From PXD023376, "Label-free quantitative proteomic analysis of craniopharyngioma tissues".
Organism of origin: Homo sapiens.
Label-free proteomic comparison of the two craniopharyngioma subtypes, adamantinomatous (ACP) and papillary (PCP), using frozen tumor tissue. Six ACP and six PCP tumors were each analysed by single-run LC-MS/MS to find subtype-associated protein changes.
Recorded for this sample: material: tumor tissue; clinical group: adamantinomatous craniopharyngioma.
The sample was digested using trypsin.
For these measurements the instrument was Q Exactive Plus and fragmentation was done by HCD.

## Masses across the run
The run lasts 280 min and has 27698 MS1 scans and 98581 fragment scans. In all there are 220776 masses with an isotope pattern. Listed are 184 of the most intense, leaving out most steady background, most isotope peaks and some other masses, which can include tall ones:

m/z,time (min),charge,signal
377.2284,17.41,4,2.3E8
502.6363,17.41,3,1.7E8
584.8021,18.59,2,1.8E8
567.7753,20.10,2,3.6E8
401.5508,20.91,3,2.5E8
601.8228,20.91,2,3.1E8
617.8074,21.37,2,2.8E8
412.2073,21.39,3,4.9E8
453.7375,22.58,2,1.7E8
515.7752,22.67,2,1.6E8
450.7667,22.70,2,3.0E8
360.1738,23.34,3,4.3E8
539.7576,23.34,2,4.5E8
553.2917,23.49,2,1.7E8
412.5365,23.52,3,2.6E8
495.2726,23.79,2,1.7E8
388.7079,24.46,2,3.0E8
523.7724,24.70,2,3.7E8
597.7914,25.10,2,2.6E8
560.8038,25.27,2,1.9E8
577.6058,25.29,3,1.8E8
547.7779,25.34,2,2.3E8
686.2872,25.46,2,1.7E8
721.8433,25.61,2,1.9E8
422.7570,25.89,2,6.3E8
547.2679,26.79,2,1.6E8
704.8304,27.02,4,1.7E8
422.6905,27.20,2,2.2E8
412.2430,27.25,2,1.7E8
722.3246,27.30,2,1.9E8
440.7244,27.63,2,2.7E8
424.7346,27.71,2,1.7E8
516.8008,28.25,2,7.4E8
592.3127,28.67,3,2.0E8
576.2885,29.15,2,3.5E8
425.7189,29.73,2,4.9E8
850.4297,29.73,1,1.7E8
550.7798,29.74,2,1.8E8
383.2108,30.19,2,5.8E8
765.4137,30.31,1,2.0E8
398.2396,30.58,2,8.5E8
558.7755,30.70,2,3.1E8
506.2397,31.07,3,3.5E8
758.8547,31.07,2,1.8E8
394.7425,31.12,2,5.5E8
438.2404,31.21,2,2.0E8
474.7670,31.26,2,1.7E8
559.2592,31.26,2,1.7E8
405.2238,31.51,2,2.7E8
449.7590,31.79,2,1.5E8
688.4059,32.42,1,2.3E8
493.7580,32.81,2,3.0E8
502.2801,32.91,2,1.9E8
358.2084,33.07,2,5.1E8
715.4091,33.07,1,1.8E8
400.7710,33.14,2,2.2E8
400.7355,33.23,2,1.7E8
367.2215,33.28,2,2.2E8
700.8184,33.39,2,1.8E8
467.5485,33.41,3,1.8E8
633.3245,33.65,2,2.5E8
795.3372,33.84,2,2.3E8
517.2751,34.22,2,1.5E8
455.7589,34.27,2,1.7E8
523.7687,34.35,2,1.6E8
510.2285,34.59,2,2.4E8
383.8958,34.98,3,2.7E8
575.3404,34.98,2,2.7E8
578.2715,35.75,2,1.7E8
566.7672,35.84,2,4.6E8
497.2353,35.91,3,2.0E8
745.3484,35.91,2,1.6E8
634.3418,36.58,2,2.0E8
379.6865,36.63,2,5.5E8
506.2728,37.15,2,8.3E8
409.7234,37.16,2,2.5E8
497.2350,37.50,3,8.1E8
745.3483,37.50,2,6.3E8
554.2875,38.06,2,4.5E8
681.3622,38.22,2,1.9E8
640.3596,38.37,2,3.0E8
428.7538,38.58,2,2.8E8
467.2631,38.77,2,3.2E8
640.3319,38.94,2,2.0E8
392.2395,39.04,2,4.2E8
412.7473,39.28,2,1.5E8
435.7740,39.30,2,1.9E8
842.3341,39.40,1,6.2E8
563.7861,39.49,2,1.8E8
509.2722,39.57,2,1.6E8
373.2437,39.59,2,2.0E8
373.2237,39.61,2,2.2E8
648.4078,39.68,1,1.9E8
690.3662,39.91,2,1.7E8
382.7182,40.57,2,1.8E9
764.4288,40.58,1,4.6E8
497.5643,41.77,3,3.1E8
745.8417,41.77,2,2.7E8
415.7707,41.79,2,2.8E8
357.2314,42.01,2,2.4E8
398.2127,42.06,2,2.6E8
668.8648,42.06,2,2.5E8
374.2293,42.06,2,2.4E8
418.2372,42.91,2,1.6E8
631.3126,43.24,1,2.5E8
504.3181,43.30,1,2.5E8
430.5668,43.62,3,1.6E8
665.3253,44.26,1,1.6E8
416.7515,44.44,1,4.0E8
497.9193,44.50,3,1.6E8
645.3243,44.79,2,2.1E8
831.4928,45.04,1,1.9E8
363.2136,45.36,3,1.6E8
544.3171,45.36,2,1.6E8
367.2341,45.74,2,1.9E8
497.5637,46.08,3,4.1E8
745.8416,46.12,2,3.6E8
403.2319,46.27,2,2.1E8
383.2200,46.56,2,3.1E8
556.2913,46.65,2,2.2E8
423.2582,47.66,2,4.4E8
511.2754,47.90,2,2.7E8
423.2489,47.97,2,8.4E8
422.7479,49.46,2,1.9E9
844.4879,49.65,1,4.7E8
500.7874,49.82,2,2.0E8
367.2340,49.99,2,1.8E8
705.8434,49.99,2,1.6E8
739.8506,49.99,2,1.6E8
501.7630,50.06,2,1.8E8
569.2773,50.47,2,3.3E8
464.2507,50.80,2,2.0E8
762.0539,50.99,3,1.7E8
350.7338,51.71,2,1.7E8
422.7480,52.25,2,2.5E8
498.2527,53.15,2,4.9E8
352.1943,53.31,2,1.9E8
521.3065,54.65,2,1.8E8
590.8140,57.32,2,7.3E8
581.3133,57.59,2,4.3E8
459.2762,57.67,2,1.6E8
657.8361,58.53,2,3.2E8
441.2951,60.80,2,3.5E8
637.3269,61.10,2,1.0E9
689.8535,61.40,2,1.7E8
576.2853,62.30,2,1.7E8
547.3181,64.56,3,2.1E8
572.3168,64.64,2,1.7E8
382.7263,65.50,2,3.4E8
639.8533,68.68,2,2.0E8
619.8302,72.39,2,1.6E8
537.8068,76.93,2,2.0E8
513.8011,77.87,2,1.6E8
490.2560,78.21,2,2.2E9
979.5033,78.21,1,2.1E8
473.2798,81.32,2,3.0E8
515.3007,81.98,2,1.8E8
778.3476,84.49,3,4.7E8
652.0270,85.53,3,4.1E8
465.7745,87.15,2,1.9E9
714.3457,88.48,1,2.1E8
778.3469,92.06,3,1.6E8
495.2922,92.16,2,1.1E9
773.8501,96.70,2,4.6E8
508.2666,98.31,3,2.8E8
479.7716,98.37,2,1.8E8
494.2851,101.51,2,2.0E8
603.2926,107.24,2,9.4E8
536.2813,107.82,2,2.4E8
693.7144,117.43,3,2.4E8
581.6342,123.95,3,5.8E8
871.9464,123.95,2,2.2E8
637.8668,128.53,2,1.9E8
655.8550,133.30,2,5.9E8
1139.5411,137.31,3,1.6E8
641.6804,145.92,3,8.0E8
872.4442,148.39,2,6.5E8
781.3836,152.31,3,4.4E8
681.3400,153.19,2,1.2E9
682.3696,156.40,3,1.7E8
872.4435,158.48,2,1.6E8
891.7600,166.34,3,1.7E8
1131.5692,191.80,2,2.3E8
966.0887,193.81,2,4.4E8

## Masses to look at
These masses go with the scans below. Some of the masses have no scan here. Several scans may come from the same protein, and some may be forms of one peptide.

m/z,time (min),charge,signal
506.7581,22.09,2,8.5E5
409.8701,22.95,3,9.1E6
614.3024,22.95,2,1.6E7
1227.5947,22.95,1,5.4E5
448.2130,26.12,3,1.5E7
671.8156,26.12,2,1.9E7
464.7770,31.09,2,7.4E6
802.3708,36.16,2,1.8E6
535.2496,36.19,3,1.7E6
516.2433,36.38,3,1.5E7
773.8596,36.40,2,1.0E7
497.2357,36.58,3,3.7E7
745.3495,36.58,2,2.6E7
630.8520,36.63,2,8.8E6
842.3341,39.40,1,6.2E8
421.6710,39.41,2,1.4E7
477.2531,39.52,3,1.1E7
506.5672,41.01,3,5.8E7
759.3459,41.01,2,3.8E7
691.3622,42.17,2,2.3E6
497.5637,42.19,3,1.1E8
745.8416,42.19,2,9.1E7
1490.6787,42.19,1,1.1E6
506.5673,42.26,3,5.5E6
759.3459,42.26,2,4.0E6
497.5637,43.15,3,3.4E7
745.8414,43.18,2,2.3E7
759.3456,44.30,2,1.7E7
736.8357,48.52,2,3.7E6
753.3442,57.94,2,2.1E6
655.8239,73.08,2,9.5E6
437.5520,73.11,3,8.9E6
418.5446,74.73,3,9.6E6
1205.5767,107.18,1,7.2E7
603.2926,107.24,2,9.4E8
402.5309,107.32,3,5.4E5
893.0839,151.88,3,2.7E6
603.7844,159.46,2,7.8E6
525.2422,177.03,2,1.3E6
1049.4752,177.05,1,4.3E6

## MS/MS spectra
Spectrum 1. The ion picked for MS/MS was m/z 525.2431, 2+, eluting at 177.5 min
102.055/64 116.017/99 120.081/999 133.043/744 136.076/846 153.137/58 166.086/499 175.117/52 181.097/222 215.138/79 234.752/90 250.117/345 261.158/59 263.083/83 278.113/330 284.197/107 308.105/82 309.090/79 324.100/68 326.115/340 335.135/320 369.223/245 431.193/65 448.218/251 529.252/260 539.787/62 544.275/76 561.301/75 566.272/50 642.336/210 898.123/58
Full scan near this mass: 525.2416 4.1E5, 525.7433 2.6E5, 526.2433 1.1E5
Peaks accounted for: y_1 at 166.086 | y_2 at 326.115 | b_2 at 278.113 | b_3 at 335.135 | b_4 at 448.218 | b_5 at 561.301 | y_2-H2O at 308.105 | b_4-NH3 at 431.193 | b_5-NH3 at 544.275 | a_2 at 250.117 | GLL internal at 284.197 | YC(cam) internal at 324.100 | imm. F at 120.081 | imm. C(cam) at 133.043 | imm. Y at 136.076
Best match: NYGLLYC(cam)F
Confidence: confident, 99%
Close rivals: nothing close

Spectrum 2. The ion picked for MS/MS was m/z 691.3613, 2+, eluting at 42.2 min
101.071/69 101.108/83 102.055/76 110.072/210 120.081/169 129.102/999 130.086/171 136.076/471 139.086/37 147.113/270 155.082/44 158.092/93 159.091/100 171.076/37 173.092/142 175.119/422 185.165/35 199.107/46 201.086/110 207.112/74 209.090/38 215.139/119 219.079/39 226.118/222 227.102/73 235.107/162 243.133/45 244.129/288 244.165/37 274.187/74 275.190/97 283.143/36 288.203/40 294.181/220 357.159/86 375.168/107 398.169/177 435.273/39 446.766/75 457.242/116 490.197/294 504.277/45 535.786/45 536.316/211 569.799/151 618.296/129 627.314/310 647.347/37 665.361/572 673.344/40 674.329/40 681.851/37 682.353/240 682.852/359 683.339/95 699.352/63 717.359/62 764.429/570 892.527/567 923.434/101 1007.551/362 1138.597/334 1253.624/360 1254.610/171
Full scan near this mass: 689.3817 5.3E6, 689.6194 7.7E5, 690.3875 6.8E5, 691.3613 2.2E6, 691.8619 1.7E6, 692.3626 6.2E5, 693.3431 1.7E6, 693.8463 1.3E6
Peaks accounted for: y_1 at 175.119 | y_2 at 288.203 | y_3 at 435.273 | y_4 at 536.316 | y_5 at 665.361 | y_6 at 764.429 | y_7 at 892.527 | y_7++ at 446.766 | y_8 at 1007.551 | y_8++ at 504.277 | y_9 at 1138.597 | y_9++ at 569.799 | y_10 at 1253.624 | y_10++ at 627.314 | b_2 at 244.129 | b_3 at 375.168 | b_4 at 490.197 | b_5 at 618.296 | b_6 at 717.359 | y_1-NH3 at 158.092 | y_5-H2O at 647.347 | b_2-H2O at 226.118 | b_2-NH3 at 227.102 | b_3-H2O at 357.159 | b_6-H2O at 699.352 | a_1 at 101.108 | parent-H2O++ at 682.353 | parent-NH3++ at 682.852 | imm. E at 102.055 | imm. F at 120.081
Best match: KDMDKVETFLR
Confidence: confident, 99%
Close rivals: nothing close

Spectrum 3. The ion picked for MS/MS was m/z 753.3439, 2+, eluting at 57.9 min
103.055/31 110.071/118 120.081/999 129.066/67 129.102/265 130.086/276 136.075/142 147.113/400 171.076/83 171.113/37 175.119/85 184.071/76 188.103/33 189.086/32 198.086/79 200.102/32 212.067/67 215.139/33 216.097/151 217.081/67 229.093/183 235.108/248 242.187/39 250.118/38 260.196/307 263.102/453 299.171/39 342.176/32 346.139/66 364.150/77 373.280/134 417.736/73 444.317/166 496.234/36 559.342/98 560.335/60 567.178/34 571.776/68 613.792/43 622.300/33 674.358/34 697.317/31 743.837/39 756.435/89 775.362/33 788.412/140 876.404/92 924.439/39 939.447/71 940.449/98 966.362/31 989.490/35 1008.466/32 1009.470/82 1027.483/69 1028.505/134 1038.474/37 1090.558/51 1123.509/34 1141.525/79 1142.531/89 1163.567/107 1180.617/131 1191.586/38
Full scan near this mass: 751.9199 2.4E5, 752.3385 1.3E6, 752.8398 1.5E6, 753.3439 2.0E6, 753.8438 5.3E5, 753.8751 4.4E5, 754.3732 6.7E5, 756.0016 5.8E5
Peaks accounted for: y_1 at 147.113 | y_2 at 260.196 | y_3 at 373.280 | y_4 at 444.317 | y_5 at 559.342 | y_7 at 788.412 | y_9 at 1028.505 | y_10 at 1142.531 | y_10++ at 571.776 | y_11++ at 622.300 | b_2 at 263.102 | b_3 at 364.150 | y_1-H2O at 129.102 | y_1-NH3 at 130.086 | y_2-H2O at 242.187 | y_8-NH3 at 924.439 | b_3-H2O at 346.139 | a_2 at 235.108 | TN-CO internal at 188.103 | DT-CO internal at 189.086 | TN-H2O internal at 198.086 | TN internal at 216.097 | DT internal at 217.081 | imm. H at 110.071 | imm. F at 120.081
Best match: FDTNSH(ox)NDDALLK
Confidence: leaning, 75%
Close rivals: nothing close

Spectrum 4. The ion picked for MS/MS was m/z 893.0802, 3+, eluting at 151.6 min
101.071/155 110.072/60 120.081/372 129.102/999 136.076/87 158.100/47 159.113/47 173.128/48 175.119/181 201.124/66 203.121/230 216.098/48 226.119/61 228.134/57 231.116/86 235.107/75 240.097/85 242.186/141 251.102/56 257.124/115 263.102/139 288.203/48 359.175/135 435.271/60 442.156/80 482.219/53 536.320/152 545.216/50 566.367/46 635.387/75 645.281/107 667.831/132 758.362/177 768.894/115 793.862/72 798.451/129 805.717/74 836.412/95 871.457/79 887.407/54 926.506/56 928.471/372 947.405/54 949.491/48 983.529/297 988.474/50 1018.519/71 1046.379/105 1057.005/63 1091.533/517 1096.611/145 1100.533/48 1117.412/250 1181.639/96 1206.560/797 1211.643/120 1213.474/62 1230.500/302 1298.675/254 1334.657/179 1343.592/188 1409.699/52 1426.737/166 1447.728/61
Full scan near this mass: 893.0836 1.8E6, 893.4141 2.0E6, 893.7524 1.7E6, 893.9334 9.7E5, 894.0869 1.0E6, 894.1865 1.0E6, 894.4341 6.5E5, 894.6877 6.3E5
Peaks accounted for: y_1 at 175.119 | y_3 at 482.219 | y_4 at 645.281 | y_5 at 758.362 | y_6 at 871.457 | y_7 at 928.471 | y_8 at 1091.533 | y_9 at 1206.560 | y_10 at 1334.657 | y_10++ at 667.831 | y_11 at 1447.728 | y_16++ at 988.474 | y_17++ at 1057.005 | y_18++ at 1100.533 | y_20+++ at 805.717 | b_2 at 263.102 | b_9 at 1046.379 | b_10 at 1117.412 | b_11 at 1230.500 | b_12 at 1343.592 | b_14++ at 793.862 | b_11-NH3 at 1213.474 | a_2 at 235.107 | parent-NH3+++ at 887.407 | TN internal at 216.098 | LK internal at 242.186 | imm. H at 110.072 | imm. F at 120.081 | imm. Y at 136.076
Best match: FDTNSHNDDALLKN(deam)YGLLYC(cam)FR
Confidence: confident, 99%
Close rivals: nothing close

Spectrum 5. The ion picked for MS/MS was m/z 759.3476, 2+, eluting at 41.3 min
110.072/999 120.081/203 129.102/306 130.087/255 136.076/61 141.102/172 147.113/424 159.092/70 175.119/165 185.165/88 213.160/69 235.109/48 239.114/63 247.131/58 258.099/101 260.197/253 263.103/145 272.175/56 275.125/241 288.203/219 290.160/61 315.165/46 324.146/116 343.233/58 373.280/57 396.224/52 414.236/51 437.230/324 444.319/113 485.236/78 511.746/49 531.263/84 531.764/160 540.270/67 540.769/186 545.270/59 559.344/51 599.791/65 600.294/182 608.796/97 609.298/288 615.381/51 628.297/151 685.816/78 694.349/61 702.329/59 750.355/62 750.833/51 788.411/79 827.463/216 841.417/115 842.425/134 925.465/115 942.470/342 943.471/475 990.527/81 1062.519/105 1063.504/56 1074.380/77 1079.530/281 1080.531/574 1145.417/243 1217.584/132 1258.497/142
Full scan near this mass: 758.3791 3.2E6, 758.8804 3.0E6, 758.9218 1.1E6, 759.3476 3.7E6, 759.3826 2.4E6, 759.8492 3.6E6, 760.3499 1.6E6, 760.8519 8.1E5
Peaks accounted for: y_1 at 147.113 | y_2 at 260.197 | y_3 at 373.280 | y_4 at 444.319 | y_5 at 559.344 | y_7 at 788.411 | y_8 at 925.465 | y_11++ at 628.297 | y_12++ at 685.816 | b_2 at 263.103 | b_9 at 1074.380 | b_10 at 1145.417 | b_11 at 1258.497 | y_1-H2O at 129.102 | y_1-NH3 at 130.087 | y_9-H2O++ at 511.746 | a_2 at 235.109 | parent-H2O++ at 750.355 | parent-NH3++ at 750.833 | imm. H at 110.072 | imm. F at 120.081
Best match: FDTNS(fo)HNDDALLK
Confidence: tentative, 60%
Close rivals: FDT(fo)NSHNDDALLK, doubtful, 25%
Same sequence; the site is what is uncertain.

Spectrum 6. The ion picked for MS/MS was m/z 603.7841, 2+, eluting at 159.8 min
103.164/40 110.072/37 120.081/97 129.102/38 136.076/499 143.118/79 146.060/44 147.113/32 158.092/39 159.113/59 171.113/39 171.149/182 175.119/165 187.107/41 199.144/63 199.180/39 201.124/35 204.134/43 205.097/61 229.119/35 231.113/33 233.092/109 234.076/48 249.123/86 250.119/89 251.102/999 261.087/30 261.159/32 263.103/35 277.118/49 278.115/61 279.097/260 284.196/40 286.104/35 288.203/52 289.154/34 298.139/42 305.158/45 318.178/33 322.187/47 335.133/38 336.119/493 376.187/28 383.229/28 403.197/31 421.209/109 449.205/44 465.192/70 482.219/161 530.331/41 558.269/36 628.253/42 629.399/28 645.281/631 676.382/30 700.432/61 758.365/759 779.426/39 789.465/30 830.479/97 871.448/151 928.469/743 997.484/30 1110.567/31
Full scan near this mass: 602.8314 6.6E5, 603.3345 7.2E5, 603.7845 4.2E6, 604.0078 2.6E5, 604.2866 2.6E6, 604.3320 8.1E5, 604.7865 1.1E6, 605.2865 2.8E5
Compared with scan 4, this peptide measures about 1470.67 Da lighter. The peaks in common include that scan's y_1, y_3, y_4, y_5, y_6 and y_7.
Peaks accounted for: y_1 at 175.119 | y_2 at 322.187 | y_3 at 482.219 | y_4 at 645.281 | y_5 at 758.365 | y_6 at 871.448 | y_7 at 928.469 | b_2 at 279.097 | b_3 at 336.119 | b_4 at 449.205 | y_1-NH3 at 158.092 | y_2-NH3 at 305.158 | y_3-NH3 at 465.192 | y_4-NH3 at 628.253 | b_2-H2O at 261.087 | a_2 at 251.102 | a_4 at 421.209 | GL-CO internal at 143.118 | GL internal at 171.113 | GLL internal at 284.196 | imm. F at 120.081 | imm. Y at 136.076
Best match: N(deam)YGLLYC(cam)FR
Confidence: confident, 99%
Close rivals: nothing close

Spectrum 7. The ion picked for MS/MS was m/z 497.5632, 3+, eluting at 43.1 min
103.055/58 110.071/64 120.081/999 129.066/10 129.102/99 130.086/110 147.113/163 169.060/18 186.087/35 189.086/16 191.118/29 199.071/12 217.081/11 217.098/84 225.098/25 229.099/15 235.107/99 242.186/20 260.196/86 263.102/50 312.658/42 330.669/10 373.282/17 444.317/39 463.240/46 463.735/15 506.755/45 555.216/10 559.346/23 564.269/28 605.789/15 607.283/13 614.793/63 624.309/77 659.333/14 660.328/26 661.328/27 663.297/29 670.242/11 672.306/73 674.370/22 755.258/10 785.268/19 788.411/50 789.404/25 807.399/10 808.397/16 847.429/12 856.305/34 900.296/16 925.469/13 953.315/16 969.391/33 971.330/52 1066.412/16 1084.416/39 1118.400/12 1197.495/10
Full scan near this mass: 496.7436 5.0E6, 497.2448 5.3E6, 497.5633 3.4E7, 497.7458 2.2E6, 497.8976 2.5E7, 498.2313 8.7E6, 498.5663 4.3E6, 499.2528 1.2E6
Peaks accounted for: y_1 at 147.113 | y_2 at 260.196 | y_3 at 373.282 | y_4 at 444.317 | y_5 at 559.346 | y_6 at 674.370 | y_7 at 788.411 | y_8 at 925.469 | y_8++ at 463.240 | y_9++ at 506.755 | y_10++ at 564.269 | y_11++ at 614.793 | y_12++ at 672.306 | b_2 at 263.102 | b_10 at 1118.400 | y_1-H2O at 129.102 | y_1-NH3 at 130.086 | y_2-H2O at 242.186 | y_11-H2O++ at 605.789 | y_12-H2O++ at 663.297 | a_2 at 235.107 | DT-CO internal at 189.086 | DT-H2O internal at 199.071 | DT internal at 217.081 | SH internal at 225.098 | imm. H at 110.071 | imm. F at 120.081
Best match: FDTN(deam)SHNDDALLK
Confidence: confident, 99%
Close rivals: nothing close

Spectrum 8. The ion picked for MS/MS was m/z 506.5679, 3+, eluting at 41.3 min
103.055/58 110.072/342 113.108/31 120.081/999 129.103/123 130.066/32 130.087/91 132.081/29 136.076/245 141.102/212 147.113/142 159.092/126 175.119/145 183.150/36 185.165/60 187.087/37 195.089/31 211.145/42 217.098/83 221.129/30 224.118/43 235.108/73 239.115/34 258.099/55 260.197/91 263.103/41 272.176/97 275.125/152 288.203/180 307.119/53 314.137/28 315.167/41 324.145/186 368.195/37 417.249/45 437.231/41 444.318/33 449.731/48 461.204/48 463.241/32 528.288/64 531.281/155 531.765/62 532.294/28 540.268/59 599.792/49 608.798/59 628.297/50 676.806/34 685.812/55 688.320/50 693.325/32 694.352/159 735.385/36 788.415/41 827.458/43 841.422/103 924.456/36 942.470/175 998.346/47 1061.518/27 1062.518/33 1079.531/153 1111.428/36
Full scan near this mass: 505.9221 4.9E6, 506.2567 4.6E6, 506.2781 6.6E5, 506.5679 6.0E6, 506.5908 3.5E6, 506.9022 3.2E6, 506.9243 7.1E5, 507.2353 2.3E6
Against scan 7, this peptide measures about 27.01 Da heavier. Shared peaks include scan 7's b_2, y_1, y_2, y_4, y_7 and y_8++. Moved by the same mass, divided by the ion's charge: scan 7's y_11++ to 628.297, y_12++ to 685.812.
Peaks accounted for: y_1 at 147.113 | y_2 at 260.197 | y_4 at 444.318 | y_7 at 788.415 | y_8++ at 463.241 | y_11++ at 628.297 | y_12++ at 685.812 | b_2 at 263.103 | y_1-H2O at 129.103 | y_1-NH3 at 130.087 | y_12-H2O++ at 676.806 | a_2 at 235.108 | imm. H at 110.072 | imm. F at 120.081
Best match: FDTNS(fo)HNDDALLK
Confidence: tentative, 50%
Close rivals: FDT(fo)NSHNDDALLK, doubtful, 25%
Same sequence; the site is what is uncertain.

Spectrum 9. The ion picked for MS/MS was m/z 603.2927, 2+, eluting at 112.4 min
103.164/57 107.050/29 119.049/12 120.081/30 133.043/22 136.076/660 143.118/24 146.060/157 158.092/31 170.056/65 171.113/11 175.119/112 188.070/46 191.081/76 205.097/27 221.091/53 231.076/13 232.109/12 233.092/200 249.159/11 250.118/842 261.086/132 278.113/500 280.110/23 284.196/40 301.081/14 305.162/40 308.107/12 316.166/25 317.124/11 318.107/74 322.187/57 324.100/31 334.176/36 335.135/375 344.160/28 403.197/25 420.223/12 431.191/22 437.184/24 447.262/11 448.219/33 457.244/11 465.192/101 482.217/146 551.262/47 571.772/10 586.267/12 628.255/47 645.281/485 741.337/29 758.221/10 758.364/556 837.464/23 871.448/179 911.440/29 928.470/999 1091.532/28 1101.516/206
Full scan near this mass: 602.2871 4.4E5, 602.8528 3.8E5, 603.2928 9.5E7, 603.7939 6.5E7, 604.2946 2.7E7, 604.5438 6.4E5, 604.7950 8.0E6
Against scan 6, the neutral mass is about 0.98 Da lighter. Shared peaks include scan 6's y_1, y_2, y_3, y_4, y_5, y_6 and y_7. Moved by the same mass: that scan's b_2 to 278.113, b_3 to 335.135, b_4 to 448.219.
Peaks accounted for: y_1 at 175.119 | y_2 at 322.187 | y_3 at 482.217 | y_4 at 645.281 | y_5 at 758.364 | y_6 at 871.448 | y_7 at 928.470 | y_8 at 1091.532 | b_2 at 278.113 | b_3 at 335.135 | b_4 at 448.219 | y_1-NH3 at 158.092 | y_2-NH3 at 305.162 | y_3-NH3 at 465.192 | y_4-NH3 at 628.255 | y_5-NH3 at 741.337 | y_7-NH3 at 911.440 | b_2-NH3 at 261.086 | b_3-H2O at 317.124 | b_3-NH3 at 318.107 | b_4-NH3 at 431.191 | a_2 at 250.118 | a_4 at 420.223 | GL-CO internal at 143.118 | GL internal at 171.113 | YG internal at 221.091 | C(cam)F-CO internal at 280.110 | GLL internal at 284.196 | C(cam)F internal at 308.107 | YC(cam) internal at 324.100 | YGL internal at 334.176 | LYC(cam) internal at 437.184 | YGLL internal at 447.262 | imm. F at 120.081 | imm. C(cam) at 133.043 | imm. Y at 136.076
Best match: NYGLLYC(cam)FR
Confidence: confident, 99%
Close rivals: nothing close

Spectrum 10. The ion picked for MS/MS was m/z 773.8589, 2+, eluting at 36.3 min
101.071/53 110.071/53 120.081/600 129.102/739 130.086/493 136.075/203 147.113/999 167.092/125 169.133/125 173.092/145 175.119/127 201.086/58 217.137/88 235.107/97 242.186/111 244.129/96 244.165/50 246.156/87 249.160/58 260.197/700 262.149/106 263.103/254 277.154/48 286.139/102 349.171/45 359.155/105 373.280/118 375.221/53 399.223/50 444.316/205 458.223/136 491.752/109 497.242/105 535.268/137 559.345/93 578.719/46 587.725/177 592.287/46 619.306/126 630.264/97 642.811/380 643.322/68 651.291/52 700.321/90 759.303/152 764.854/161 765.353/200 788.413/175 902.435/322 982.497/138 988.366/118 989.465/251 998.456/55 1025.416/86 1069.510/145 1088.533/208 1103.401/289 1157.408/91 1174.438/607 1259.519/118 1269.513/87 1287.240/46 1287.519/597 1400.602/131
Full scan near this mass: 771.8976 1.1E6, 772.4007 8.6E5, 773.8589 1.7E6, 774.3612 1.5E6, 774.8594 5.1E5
Compared with scan 7, the neutral mass is about 56.04 Da heavier. Recurring here: scan 7's b_2, y_1, y_2, y_3, y_4, y_5 and y_7. Moved by the same mass, divided by the ion's charge: scan 7's b_10 to 1174.438, y_10++ to 592.287, y_11++ to 642.811, y_12++ to 700.321.
Peaks accounted for: y_1 at 147.113 | y_2 at 260.197 | y_3 at 373.280 | y_4 at 444.316 | y_5 at 559.345 | y_7 at 788.413 | y_8 at 982.497 | y_8++ at 491.752 | y_9++ at 535.268 | y_10++ at 592.287 | y_11++ at 642.811 | y_12++ at 700.321 | b_2 at 263.103 | b_6 at 759.303 | b_8 at 988.366 | b_9 at 1103.401 | b_10 at 1174.438 | b_10++ at 587.725 | b_11 at 1287.519 | b_12 at 1400.602 | y_1-H2O at 129.102 | y_1-NH3 at 130.086 | y_2-H2O at 242.186 | b_10-NH3 at 1157.408 | b_10-H2O++ at 578.719 | b_11-H2O at 1269.513 | a_2 at 235.107 | a_11 at 1259.519 | parent-H2O++ at 764.854 | parent-NH3++ at 765.353 | imm. H at 110.071 | imm. F at 120.081
Best match: FDTNSH(cam)NDDALLK
Confidence: fairly confident, 90%
Close rivals: nothing close

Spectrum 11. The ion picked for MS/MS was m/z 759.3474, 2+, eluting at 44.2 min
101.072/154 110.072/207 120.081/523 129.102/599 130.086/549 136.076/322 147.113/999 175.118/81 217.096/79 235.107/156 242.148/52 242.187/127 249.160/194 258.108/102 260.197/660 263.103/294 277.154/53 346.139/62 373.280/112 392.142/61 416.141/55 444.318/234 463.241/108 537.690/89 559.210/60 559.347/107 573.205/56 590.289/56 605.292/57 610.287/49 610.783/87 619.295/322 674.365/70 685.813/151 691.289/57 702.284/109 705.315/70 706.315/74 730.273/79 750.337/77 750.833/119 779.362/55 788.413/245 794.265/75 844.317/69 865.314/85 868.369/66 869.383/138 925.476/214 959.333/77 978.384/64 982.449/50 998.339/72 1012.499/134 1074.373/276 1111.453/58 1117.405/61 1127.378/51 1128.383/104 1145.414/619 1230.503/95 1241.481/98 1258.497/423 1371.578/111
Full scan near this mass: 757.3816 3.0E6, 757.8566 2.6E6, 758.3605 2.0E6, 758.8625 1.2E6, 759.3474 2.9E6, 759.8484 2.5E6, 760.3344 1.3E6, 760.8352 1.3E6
Compared with scan 10, the neutral mass is about 29.02 Da lighter. Recurring here: that scan's b_2, y_1, y_2, y_3, y_4, y_5 and y_7. Moved by the same mass, divided by the ion's charge: that scan's b_6 to 730.273, b_8 to 959.333, b_9 to 1074.373, b_10 to 1145.414, b_10++ to 573.205.
Peaks accounted for: y_1 at 147.113 | y_2 at 260.197 | y_3 at 373.280 | y_4 at 444.318 | y_5 at 559.347 | y_6 at 674.365 | y_7 at 788.413 | y_8 at 925.476 | y_8++ at 463.241 | y_9 at 1012.499 | y_12++ at 685.813 | b_2 at 263.103 | b_3 at 392.142 | b_6 at 730.273 | b_7 at 844.317 | b_8 at 959.333 | b_9 at 1074.373 | b_9++ at 537.690 | b_10 at 1145.414 | b_10++ at 573.205 | b_11 at 1258.497 | b_12 at 1371.578 | y_1-H2O at 129.102 | y_1-NH3 at 130.086 | y_2-H2O at 242.187 | y_11-H2O++ at 619.295 | b_10-NH3 at 1128.383 | b_11-NH3 at 1241.481 | a_2 at 235.107 | a_6 at 702.284 | a_11 at 1230.503 | parent-H2O++ at 750.337 | parent-NH3++ at 750.833 | NDDA internal at 416.141 | imm. H at 110.072 | imm. F at 120.081
Best match: FDT(fo)NSHNDDALLK
Confidence: leaning, 80%
Close rivals: nothing close

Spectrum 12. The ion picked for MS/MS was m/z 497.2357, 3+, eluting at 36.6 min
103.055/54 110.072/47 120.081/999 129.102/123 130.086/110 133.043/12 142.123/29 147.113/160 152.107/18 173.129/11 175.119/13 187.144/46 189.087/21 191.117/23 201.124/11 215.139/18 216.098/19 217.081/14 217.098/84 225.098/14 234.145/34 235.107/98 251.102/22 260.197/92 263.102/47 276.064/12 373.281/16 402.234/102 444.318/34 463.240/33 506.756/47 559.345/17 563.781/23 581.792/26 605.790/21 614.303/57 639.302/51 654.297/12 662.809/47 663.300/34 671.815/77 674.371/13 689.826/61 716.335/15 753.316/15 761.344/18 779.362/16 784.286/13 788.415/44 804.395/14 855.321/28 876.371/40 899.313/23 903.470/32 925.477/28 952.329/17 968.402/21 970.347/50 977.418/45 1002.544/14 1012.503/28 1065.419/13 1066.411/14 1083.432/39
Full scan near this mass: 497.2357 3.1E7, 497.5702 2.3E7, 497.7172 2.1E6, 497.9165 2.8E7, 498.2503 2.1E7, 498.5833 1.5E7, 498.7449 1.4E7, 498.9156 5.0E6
Compared with scan 10, the neutral mass is about 57.02 Da lighter. Recurring here: scan 10's b_2, y_1, y_2, y_3, y_4, y_5 and y_7. Moved by the same mass, divided by the ion's charge: scan 10's y_8 to 925.477, y_8++ to 463.240, y_9++ to 506.756, y_10++ to 563.781, y_11++ to 614.303.
Peaks accounted for: y_1 at 147.113 | y_2 at 260.197 | y_3 at 373.281 | y_3++ at 187.144 | y_4 at 444.318 | y_5 at 559.345 | y_6 at 674.371 | y_7 at 788.415 | y_8 at 925.477 | y_8++ at 463.240 | y_9 at 1012.503 | y_9++ at 506.756 | y_10++ at 563.781 | y_11++ at 614.303 | y_12++ at 671.815 | b_2 at 263.102 | y_1-H2O at 129.102 | y_1-NH3 at 130.086 | y_11-NH3++ at 605.790 | y_12-H2O++ at 662.809 | a_2 at 235.107 | DT-CO internal at 189.087 | TN internal at 216.098 | DT internal at 217.081 | SH internal at 225.098 | imm. H at 110.072 | imm. F at 120.081
Best match: FDTNSHNDDALLK
Confidence: confident, 99%
Close rivals: nothing close

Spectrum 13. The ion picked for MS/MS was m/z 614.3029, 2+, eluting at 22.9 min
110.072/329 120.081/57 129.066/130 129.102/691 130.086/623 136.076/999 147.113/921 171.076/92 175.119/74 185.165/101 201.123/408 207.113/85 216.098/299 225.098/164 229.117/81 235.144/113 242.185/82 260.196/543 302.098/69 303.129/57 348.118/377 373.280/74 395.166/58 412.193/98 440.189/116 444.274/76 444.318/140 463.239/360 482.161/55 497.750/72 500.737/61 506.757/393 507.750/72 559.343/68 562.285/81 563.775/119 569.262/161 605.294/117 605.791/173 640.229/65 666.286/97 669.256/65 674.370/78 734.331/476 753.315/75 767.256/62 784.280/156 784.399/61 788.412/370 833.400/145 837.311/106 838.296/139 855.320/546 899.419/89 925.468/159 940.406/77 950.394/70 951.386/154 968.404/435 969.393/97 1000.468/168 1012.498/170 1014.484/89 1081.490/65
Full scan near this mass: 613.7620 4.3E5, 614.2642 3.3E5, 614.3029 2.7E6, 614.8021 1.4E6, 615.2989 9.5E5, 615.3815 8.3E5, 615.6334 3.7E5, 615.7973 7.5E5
Compared with scan 12, this peptide measures about 262.09 Da lighter. Recurring here: that scan's y_5, y_6, y_7, y_8, y_8++, y_9, y_9++ and y_10++.
Peaks accounted for: y_1 at 147.113 | y_2 at 260.196 | y_3 at 373.280 | y_4 at 444.318 | y_5 at 559.343 | y_6 at 674.370 | y_7 at 788.412 | y_8 at 925.468 | y_8++ at 463.239 | y_9 at 1012.498 | y_9++ at 506.757 | y_10++ at 563.775 | b_2 at 216.098 | b_3 at 303.129 | b_4 at 440.189 | b_6 at 669.256 | b_7 at 784.280 | b_8 at 855.320 | b_9 at 968.404 | b_10 at 1081.490 | y_1-H2O at 129.102 | y_1-NH3 at 130.086 | y_2-H2O at 242.185 | y_9-H2O++ at 497.750 | b_7-NH3 at 767.256 | b_8-H2O at 837.311 | b_8-NH3 at 838.296 | b_9-H2O at 950.394 | b_9-NH3 at 951.386 | a_4 at 412.193 | a_9 at 940.406 | parent-H2O++ at 605.294 | parent-NH3++ at 605.791 | SH internal at 225.098 | DDA internal at 302.098 | HNDD internal at 482.161 | imm. H at 110.072
Best match: TNSHNDDALLK
Confidence: confident, 99%
Close rivals: nothing close

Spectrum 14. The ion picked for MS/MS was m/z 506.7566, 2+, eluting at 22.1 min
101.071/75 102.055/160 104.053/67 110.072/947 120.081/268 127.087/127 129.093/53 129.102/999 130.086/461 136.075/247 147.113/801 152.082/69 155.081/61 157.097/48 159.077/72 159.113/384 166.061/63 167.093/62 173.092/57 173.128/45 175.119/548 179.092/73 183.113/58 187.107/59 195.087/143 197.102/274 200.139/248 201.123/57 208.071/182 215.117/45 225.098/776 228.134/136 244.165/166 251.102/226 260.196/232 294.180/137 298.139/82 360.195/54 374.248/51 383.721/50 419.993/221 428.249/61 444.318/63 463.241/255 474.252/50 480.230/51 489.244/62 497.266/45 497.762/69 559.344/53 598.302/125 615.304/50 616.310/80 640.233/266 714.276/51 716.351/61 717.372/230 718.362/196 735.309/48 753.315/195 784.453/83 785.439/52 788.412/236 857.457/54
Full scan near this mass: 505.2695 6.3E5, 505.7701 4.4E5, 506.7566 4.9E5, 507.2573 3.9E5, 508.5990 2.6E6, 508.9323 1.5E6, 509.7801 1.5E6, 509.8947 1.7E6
Relative to scan 13, this peptide measures about 215.09 Da lighter. The peaks in common include that scan's y_1, y_2, y_4, y_5, y_7 and y_8++. Moved by the same mass: scan 13's b_4 to 225.098 (b_2 here), b_8 to 640.233 (b_6 here), b_9 to 753.315 (b_7 here).
Peaks accounted for: y_1 at 147.113 | y_2 at 260.196 | y_4 at 444.318 | y_5 at 559.344 | y_7 at 788.412 | y_8++ at 463.241 | b_2 at 225.098 | b_6 at 640.233 | b_7 at 753.315 | y_1-H2O at 129.102 | y_1-NH3 at 130.086 | b_7-H2O at 735.309 | a_2 at 197.102 | imm. H at 110.072
Best match: SHNDDALLK
Confidence: confident, 99%
Close rivals: nothing close

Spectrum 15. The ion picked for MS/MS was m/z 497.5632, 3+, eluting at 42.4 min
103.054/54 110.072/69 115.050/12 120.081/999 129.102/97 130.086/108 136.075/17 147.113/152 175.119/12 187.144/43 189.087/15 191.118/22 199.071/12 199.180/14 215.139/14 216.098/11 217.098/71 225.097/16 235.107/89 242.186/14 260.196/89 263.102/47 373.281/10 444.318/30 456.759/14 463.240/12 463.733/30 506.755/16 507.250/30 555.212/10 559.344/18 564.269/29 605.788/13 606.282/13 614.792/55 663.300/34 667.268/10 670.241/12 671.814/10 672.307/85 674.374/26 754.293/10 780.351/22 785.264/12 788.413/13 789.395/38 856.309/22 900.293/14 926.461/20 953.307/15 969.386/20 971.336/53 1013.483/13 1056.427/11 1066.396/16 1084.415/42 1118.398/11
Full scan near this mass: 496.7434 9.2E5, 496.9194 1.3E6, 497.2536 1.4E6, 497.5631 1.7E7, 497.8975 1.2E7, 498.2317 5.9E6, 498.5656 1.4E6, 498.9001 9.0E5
The same precursor as scan 7. A modification may sit on another residue here, which would move the fragments between the two sites. The peaks in common include that scan's y_2, y_3, y_4, y_5, y_6, y_10++, y_11++ and y_12++.
Peaks accounted for: y_1 at 147.113 | y_2 at 260.196 | y_3 at 373.281 | y_3++ at 187.144 | y_4 at 444.318 | y_5 at 559.344 | y_6 at 674.374 | y_7 at 789.395 | y_8 at 926.461 | y_8++ at 463.733 | y_9 at 1013.483 | y_9++ at 507.250 | y_10++ at 564.269 | y_11++ at 614.792 | y_12++ at 672.307 | b_2 at 263.102 | b_10 at 1118.398 | y_1-H2O at 129.102 | y_1-NH3 at 130.086 | y_2-H2O at 242.186 | y_11-H2O++ at 605.788 | y_11-NH3++ at 606.282 | y_12-H2O++ at 663.300 | a_2 at 235.107 | TN internal at 216.098 | SH internal at 225.097 | imm. H at 110.072 | imm. F at 120.081
Best match: FDTNSHN(deam)DDALLK
Confidence: fairly confident, 90%
Close rivals: FDTN(deam)SHNDDALLK, doubtful, 5%
Same sequence; the site is what is uncertain.

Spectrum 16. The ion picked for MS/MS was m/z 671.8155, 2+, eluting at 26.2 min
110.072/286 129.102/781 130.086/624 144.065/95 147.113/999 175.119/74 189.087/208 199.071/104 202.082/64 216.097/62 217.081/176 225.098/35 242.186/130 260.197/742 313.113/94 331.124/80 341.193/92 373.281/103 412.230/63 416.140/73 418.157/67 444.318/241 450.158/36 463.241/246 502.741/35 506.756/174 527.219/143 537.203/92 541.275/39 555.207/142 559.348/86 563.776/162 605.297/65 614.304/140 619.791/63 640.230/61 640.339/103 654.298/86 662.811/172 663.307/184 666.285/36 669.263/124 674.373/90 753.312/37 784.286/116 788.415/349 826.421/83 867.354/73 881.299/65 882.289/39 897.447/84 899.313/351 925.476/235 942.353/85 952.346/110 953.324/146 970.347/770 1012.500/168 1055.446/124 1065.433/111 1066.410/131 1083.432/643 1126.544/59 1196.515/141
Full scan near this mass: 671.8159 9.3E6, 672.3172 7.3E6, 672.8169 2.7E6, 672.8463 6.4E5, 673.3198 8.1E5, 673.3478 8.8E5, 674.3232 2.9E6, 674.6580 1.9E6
Against scan 13, the neutral mass is about 115.03 Da heavier. Recurring here: scan 13's y_5, y_6, y_7, y_8, y_8++, y_9, y_9++ and y_10++. Moved by the same mass: scan 13's b_2 to 331.124 (b_3 here), b_3 to 418.157 (b_4 here), b_6 to 784.286 (b_7 here), b_7 to 899.313 (b_8 here), b_8 to 970.347 (b_9 here).
Peaks accounted for: y_1 at 147.113 | y_2 at 260.197 | y_3 at 373.281 | y_4 at 444.318 | y_5 at 559.348 | y_6 at 674.373 | y_7 at 788.415 | y_8 at 925.476 | y_8++ at 463.241 | y_9 at 1012.500 | y_9++ at 506.756 | y_10 at 1126.544 | y_10++ at 563.776 | y_11++ at 614.304 | b_2 at 217.081 | b_3 at 331.124 | b_4 at 418.157 | b_6 at 669.263 | b_7 at 784.286 | b_8 at 899.313 | b_8++ at 450.158 | b_9 at 970.347 | b_10 at 1083.432 | b_11 at 1196.515 | y_1-H2O at 129.102 | y_1-NH3 at 130.086 | y_2-H2O at 242.186 | y_11-H2O++ at 605.297 | b_2-H2O at 199.071 | b_3-H2O at 313.113 | b_5-H2O at 537.203 | b_8-H2O at 881.299 | b_8-NH3 at 882.289 | b_9-H2O at 952.346 | b_9-NH3 at 953.324 | b_10-H2O at 1065.433 | b_10-NH3 at 1066.410 | a_2 at 189.087 | a_9 at 942.353 | parent-H2O++ at 662.811 | parent-NH3++ at 663.307 | NS internal at 202.082 | TN internal at 216.097 | SH internal at 225.098 | NDDA internal at 416.140 | imm. H at 110.072
Best match: DTNSHNDDALLK
Confidence: confident, 99%
Close rivals: nothing close

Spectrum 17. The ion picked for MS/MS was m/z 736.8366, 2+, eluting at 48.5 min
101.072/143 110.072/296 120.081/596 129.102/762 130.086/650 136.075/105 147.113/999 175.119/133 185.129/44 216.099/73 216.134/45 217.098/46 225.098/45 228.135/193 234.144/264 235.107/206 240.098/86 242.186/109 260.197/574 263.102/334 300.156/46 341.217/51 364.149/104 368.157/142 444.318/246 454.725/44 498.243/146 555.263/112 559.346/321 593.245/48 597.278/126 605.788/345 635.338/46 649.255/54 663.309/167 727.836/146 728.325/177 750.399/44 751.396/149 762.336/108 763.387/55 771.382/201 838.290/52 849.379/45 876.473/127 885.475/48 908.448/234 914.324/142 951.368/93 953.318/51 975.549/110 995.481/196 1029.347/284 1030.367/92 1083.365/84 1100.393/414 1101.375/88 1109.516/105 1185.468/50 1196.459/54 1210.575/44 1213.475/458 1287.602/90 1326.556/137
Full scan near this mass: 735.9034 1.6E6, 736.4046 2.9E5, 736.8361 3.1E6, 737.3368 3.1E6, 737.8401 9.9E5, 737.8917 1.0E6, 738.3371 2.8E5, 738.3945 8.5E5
Against scan 12, this peptide measures about 17.03 Da lighter. Recurring here: that scan's b_2, y_1, y_2, y_4 and y_5. Moved by the same mass, divided by the ion's charge: that scan's y_7 to 771.382, y_8 to 908.448, y_8++ to 454.725, y_9 to 995.481, y_9++ to 498.243.
Peaks accounted for: y_1 at 147.113 | y_2 at 260.197 | y_4 at 444.318 | y_5 at 559.346 | y_7 at 771.382 | y_8 at 908.448 | y_8++ at 454.725 | y_9 at 995.481 | y_9++ at 498.243 | y_10 at 1109.516 | y_10++ at 555.263 | y_11 at 1210.575 | y_11++ at 605.788 | y_12++ at 663.309 | b_2 at 263.102 | b_3 at 364.149 | b_8 at 914.324 | b_9 at 1029.347 | b_10 at 1100.393 | b_11 at 1213.475 | b_12 at 1326.556 | y_1-H2O at 129.102 | y_1-NH3 at 130.086 | y_2-H2O at 242.186 | y_11-NH3++ at 597.278 | b_10-NH3 at 1083.365 | b_11-NH3 at 1196.459 | a_2 at 235.107 | parent-H2O++ at 727.836 | parent-NH3++ at 728.325 | AL internal at 185.129 | TN internal at 216.099 | SH internal at 225.098 | DAL internal at 300.156 | imm. H at 110.072 | imm. F at 120.081
Best match: FDTNSHN(-nh3)DDALLK
Confidence: leaning, 75%
Close rivals: nothing close

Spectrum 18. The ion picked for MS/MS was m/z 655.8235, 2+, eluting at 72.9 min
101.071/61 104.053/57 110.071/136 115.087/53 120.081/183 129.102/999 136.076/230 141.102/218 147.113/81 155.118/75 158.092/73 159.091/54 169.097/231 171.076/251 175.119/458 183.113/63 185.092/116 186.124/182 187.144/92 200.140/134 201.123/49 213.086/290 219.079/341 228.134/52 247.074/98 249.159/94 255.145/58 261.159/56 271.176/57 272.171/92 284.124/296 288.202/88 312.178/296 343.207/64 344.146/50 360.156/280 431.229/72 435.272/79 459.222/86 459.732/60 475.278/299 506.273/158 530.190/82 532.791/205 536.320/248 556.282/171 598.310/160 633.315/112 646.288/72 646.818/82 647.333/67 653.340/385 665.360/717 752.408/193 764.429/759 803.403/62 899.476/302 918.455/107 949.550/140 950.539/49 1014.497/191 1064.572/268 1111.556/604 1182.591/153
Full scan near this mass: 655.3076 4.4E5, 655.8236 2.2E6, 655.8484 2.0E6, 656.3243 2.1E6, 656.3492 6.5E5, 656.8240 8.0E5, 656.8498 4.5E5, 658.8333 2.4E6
Compared with scan 2, this peptide measures about 71.08 Da lighter. Recurring here: scan 2's y_1, y_2, y_3, y_4, y_5 and y_6. Shifted by that mass: scan 2's b_6 to 646.288 (b_5 here).
Peaks accounted for: y_1 at 175.119 | y_2 at 288.202 | y_3 at 435.272 | y_4 at 536.320 | y_5 at 665.360 | y_6 at 764.429 | y_7 at 949.550 | y_7++ at 475.278 | y_8 at 1064.572 | y_8++ at 532.791 | y_9++ at 598.310 | b_2 at 247.074 | b_5 at 646.288 | y_1-NH3 at 158.092 | y_2-NH3 at 271.176 | b_4-NH3 at 530.190 | a_2 at 219.079 | parent-H2O++ at 646.818 | imm. M at 104.053 | imm. F at 120.081
Best match: DMDK(cam)VETFLR
Confidence: fairly confident, 90%
Close rivals: nothing close

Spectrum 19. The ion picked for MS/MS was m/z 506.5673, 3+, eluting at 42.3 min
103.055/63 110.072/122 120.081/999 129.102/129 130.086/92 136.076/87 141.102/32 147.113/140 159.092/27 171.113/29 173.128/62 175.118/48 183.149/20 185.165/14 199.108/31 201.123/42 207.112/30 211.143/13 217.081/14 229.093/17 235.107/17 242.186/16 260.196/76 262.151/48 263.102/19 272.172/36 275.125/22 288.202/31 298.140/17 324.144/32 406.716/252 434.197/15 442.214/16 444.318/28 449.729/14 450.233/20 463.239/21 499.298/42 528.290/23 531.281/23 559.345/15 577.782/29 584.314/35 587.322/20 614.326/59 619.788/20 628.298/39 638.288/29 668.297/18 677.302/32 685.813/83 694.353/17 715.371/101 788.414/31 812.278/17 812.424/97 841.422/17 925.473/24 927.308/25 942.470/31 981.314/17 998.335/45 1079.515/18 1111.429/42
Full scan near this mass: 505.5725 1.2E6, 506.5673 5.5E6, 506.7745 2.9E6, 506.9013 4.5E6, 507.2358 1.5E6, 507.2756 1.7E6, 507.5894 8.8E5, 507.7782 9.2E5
Relative to scan 12, this peptide measures about 27.99 Da heavier. Recurring here: scan 12's b_2, y_1, y_2, y_4, y_5, y_7, y_8 and y_8++. Shifted by that mass, divided by the ion's charge: that scan's y_11++ to 628.298, y_12++ to 685.813.
Peaks accounted for: y_1 at 147.113 | y_2 at 260.196 | y_4 at 444.318 | y_5 at 559.345 | y_7 at 788.414 | y_8 at 925.473 | y_8++ at 463.239 | y_11++ at 628.298 | y_12++ at 685.813 | b_2 at 263.102 | y_1-H2O at 129.102 | y_1-NH3 at 130.086 | y_2-H2O at 242.186 | y_11-NH3++ at 619.788 | a_2 at 235.107 | DT internal at 217.081 | imm. H at 110.072 | imm. F at 120.081
Best match: FDTNS(fo)HNDDALLK
Confidence: leaning, 75%
Close rivals: FDT(fo)NSHNDDALLK, doubtful, 10%
Same sequence; the site is what is uncertain.

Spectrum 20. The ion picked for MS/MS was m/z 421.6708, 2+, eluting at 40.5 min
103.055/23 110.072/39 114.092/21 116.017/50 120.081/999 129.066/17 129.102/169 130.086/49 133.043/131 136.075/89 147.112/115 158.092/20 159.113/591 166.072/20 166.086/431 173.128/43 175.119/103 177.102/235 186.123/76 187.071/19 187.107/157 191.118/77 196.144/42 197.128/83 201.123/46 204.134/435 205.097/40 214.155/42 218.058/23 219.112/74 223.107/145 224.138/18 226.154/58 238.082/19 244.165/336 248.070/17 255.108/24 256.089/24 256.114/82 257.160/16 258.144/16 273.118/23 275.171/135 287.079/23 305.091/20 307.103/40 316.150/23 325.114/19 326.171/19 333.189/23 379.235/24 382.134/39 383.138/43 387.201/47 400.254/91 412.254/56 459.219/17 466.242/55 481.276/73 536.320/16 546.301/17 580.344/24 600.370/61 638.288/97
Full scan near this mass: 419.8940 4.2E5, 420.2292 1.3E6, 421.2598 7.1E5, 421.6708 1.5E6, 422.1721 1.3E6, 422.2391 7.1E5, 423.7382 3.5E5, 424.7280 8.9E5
Peaks accounted for: y_1 at 166.086 | y_2 at 223.107 | y_3 at 383.138 | b_2 at 187.107 | b_3 at 316.150 | y_2-H2O at 205.097 | a_2 at 159.113 | GSC(cam)-H2O internal at 287.079 | GSC(cam) internal at 305.091 | imm. F at 120.081 | imm. C(cam) at 133.043
Best match: SVEGSC(cam)GF
Confidence: confident, 98%
Close rivals: nothing close

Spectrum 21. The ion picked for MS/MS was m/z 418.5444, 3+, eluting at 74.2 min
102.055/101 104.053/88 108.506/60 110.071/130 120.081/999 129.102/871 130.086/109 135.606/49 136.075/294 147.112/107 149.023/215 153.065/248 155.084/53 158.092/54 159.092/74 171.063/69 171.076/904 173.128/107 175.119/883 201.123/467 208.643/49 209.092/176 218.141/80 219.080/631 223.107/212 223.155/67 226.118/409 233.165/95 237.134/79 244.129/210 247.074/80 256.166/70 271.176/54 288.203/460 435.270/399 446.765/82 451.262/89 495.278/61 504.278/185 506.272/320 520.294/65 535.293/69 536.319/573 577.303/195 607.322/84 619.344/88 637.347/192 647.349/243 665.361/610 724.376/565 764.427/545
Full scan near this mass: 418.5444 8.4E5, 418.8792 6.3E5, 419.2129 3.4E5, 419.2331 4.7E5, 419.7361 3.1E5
Against scan 18, the neutral mass is about 57.02 Da lighter. Shared peaks include scan 18's b_2, y_1, y_2, y_3, y_4, y_5 and y_6. Shifted by that mass, divided by the ion's charge: scan 18's y_7++ to 446.765, y_8++ to 504.278.
Peaks accounted for: y_1 at 175.119 | y_2 at 288.203 | y_3 at 435.270 | y_3++ at 218.141 | y_4 at 536.319 | y_5 at 665.361 | y_6 at 764.427 | y_7++ at 446.765 | y_8++ at 504.278 | b_2 at 247.074 | y_1-NH3 at 158.092 | y_2-NH3 at 271.176 | y_5-H2O at 647.349 | y_8-H2O++ at 495.278 | a_2 at 219.080 | DK internal at 244.129 | imm. E at 102.055 | imm. M at 104.053 | imm. F at 120.081
Best match: DMDKVETFLR
Confidence: confident, 99%
Close rivals: nothing close

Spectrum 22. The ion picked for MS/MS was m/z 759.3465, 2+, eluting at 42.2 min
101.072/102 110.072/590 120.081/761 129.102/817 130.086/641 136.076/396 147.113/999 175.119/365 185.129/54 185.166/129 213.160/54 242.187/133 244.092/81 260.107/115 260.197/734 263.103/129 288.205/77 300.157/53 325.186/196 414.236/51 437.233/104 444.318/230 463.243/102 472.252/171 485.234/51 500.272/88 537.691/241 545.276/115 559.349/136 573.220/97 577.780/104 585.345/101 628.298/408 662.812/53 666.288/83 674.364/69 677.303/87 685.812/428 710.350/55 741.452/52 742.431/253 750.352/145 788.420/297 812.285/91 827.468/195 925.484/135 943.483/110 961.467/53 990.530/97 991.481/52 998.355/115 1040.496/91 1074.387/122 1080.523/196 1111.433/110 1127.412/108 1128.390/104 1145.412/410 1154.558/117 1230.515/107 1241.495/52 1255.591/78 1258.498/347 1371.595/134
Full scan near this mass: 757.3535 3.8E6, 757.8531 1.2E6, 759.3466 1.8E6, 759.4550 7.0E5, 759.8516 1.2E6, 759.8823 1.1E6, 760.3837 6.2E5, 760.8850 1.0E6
Against scan 12, this peptide measures about 27.99 Da heavier. Shared peaks include scan 12's y_1, y_2, y_4, y_5, y_6, y_7, y_8 and y_8++. Moved by the same mass, divided by the ion's charge: that scan's y_9 to 1040.496, y_10++ to 577.780, y_11++ to 628.298, y_12++ to 685.812.
Peaks accounted for: y_1 at 147.113 | y_2 at 260.197 | y_4 at 444.318 | y_5 at 559.349 | y_6 at 674.364 | y_7 at 788.420 | y_8 at 925.484 | y_8++ at 463.243 | y_9 at 1040.496 | y_10 at 1154.558 | y_10++ at 577.780 | y_11 at 1255.591 | y_11++ at 628.298 | y_12++ at 685.812 | b_2 at 263.103 | b_9 at 1074.387 | b_9++ at 537.691 | b_10 at 1145.412 | b_10++ at 573.220 | b_11 at 1258.498 | b_12 at 1371.595 | y_1-H2O at 129.102 | y_1-NH3 at 130.086 | y_2-H2O at 242.187 | y_12-NH3++ at 677.303 | b_10-H2O at 1127.412 | b_10-NH3 at 1128.390 | b_11-NH3 at 1241.495 | parent-H2O++ at 750.352 | AL internal at 185.129 | DAL internal at 300.157 | imm. H at 110.072 | imm. F at 120.081
Best match: FDTNS(fo)HNDDALLK
Confidence: fairly confident, 90%
Close rivals: nothing close

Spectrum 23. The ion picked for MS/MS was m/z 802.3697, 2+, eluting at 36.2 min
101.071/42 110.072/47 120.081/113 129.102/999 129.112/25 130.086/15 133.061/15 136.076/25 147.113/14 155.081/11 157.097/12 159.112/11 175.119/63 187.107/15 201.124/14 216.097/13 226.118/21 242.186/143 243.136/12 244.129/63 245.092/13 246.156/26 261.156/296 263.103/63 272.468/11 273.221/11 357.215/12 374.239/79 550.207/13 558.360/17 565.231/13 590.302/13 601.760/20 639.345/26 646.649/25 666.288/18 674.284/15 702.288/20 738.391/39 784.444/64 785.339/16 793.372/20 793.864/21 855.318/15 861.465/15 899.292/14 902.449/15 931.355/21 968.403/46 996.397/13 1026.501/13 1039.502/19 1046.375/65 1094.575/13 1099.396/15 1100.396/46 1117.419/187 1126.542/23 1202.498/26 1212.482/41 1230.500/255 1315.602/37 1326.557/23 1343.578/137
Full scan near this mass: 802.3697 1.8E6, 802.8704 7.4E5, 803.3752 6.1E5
Against scan 12, the neutral mass is about 114.04 Da heavier. The peaks in common include scan 12's b_2. Shifted by that mass: that scan's y_1 to 261.156 (y_2 here), y_2 to 374.239 (y_3 here), y_4 to 558.360 (y_5 here), y_7 to 902.449 (y_8 here), y_8 to 1039.502 (y_9 here).
Peaks accounted for: y_1 at 133.061 | y_2 at 261.156 | y_3 at 374.239 | y_5 at 558.360 | y_8 at 902.449 | y_9 at 1039.502 | y_10 at 1126.542 | b_2 at 263.103 | b_5 at 565.231 | b_6 at 702.288 | b_8 at 931.355 | b_9 at 1046.375 | b_10 at 1117.419 | b_11 at 1230.500 | b_12 at 1343.578 | y_2-NH3 at 244.129 | y_3-NH3 at 357.215 | b_2-H2O at 245.092 | b_10-H2O at 1099.396 | b_10-NH3 at 1100.396 | b_10-H2O++ at 550.207 | b_11-H2O at 1212.482 | b_12-NH3 at 1326.557 | a_6 at 674.284 | a_11 at 1202.498 | parent-H2O++ at 793.372 | parent-NH3++ at 793.864 | TN internal at 216.097 | LK internal at 242.186 | imm. H at 110.072 | imm. F at 120.081
Best match: FDTNSHNDDALLKN
Confidence: confident, 99%
Close rivals: nothing close

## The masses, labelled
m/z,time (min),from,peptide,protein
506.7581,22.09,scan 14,SHNDDALLK,GH1 (or a close relative)
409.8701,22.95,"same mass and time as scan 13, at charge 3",TNSHNDDALLK,GH1
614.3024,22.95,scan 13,TNSHNDDALLK,GH1
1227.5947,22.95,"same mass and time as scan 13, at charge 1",TNSHNDDALLK,GH1
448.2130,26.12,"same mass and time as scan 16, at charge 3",DTNSHNDDALLK,GH1
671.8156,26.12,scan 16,DTNSHNDDALLK,GH1
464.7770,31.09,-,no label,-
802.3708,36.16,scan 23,FDTNSHNDDALLKN,GH1
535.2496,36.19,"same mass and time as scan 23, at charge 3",FDTNSHNDDALLKN,GH1
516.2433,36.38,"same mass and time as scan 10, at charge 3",FDTNSH(cam)NDDALLK,GH1
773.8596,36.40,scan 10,FDTNSH(cam)NDDALLK,GH1
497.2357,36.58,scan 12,FDTNSHNDDALLK,GH1
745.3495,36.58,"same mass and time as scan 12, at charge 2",FDTNSHNDDALLK,GH1
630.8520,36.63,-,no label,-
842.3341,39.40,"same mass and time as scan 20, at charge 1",SVEGSC(cam)GF,GH1 (or a close relative)
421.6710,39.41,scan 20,SVEGSC(cam)GF,GH1 (or a close relative)
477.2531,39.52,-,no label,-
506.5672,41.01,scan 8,FDTNS(fo)HNDDALLK (uncertain),"GH1, if the peptide is right"
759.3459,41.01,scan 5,FDTNS(fo)HNDDALLK (site uncertain),GH1
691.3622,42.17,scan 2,KDMDKVETFLR,GH1 (or a close relative)
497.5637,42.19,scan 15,FDTNSHN(deam)DDALLK (site uncertain),GH1
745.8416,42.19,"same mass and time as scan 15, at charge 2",FDTNSHN(deam)DDALLK (site uncertain),GH1
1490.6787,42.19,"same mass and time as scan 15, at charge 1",FDTNSHN(deam)DDALLK (site uncertain),GH1
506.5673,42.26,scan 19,FDTNS(fo)HNDDALLK (site uncertain),GH1
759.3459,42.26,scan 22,FDTNS(fo)HNDDALLK,GH1
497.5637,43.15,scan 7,FDTN(deam)SHNDDALLK,GH1
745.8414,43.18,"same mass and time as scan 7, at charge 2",FDTN(deam)SHNDDALLK,GH1
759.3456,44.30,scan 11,FDT(fo)NSHNDDALLK (uncertain),"GH1, if the peptide is right"
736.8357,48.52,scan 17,FDTNSHN(-nh3)DDALLK (uncertain),"GH1, if the peptide is right"
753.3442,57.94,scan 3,FDTNSH(ox)NDDALLK (uncertain),"GH1, if the peptide is right"
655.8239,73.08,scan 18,DMDK(cam)VETFLR,GH1 (or a close relative)
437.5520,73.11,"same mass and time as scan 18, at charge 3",DMDK(cam)VETFLR,GH1 (or a close relative)
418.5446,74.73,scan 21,DMDKVETFLR,GH1 (or a close relative)
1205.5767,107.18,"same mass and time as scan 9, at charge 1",NYGLLYC(cam)FR,GH1 (or a close relative)
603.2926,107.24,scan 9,NYGLLYC(cam)FR,GH1 (or a close relative)
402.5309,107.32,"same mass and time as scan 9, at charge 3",NYGLLYC(cam)FR,GH1 (or a close relative)
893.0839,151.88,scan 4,FDTNSHNDDALLKN(deam)YGLLYC(cam)FR,GH1
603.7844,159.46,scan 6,N(deam)YGLLYC(cam)FR,GH1 (or a close relative)
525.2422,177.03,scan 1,NYGLLYC(cam)F,GH1 (or a close relative)
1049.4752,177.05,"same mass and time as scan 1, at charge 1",NYGLLYC(cam)F,GH1 (or a close relative)

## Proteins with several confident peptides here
- Scans 1, 2, 4, 5, 6, 7, 9, 10, 12, 13, 14, 15, 16, 18, 19, 20, 21, 22 and 23: 11 peptides of Somatotropin (GH1, P01241). These scans cover residues 172-204 and 210-217 of its 217 residues. 6 of the peptides could also come from a close relative. Scans 3, 8, 11 and 17 may belong here too.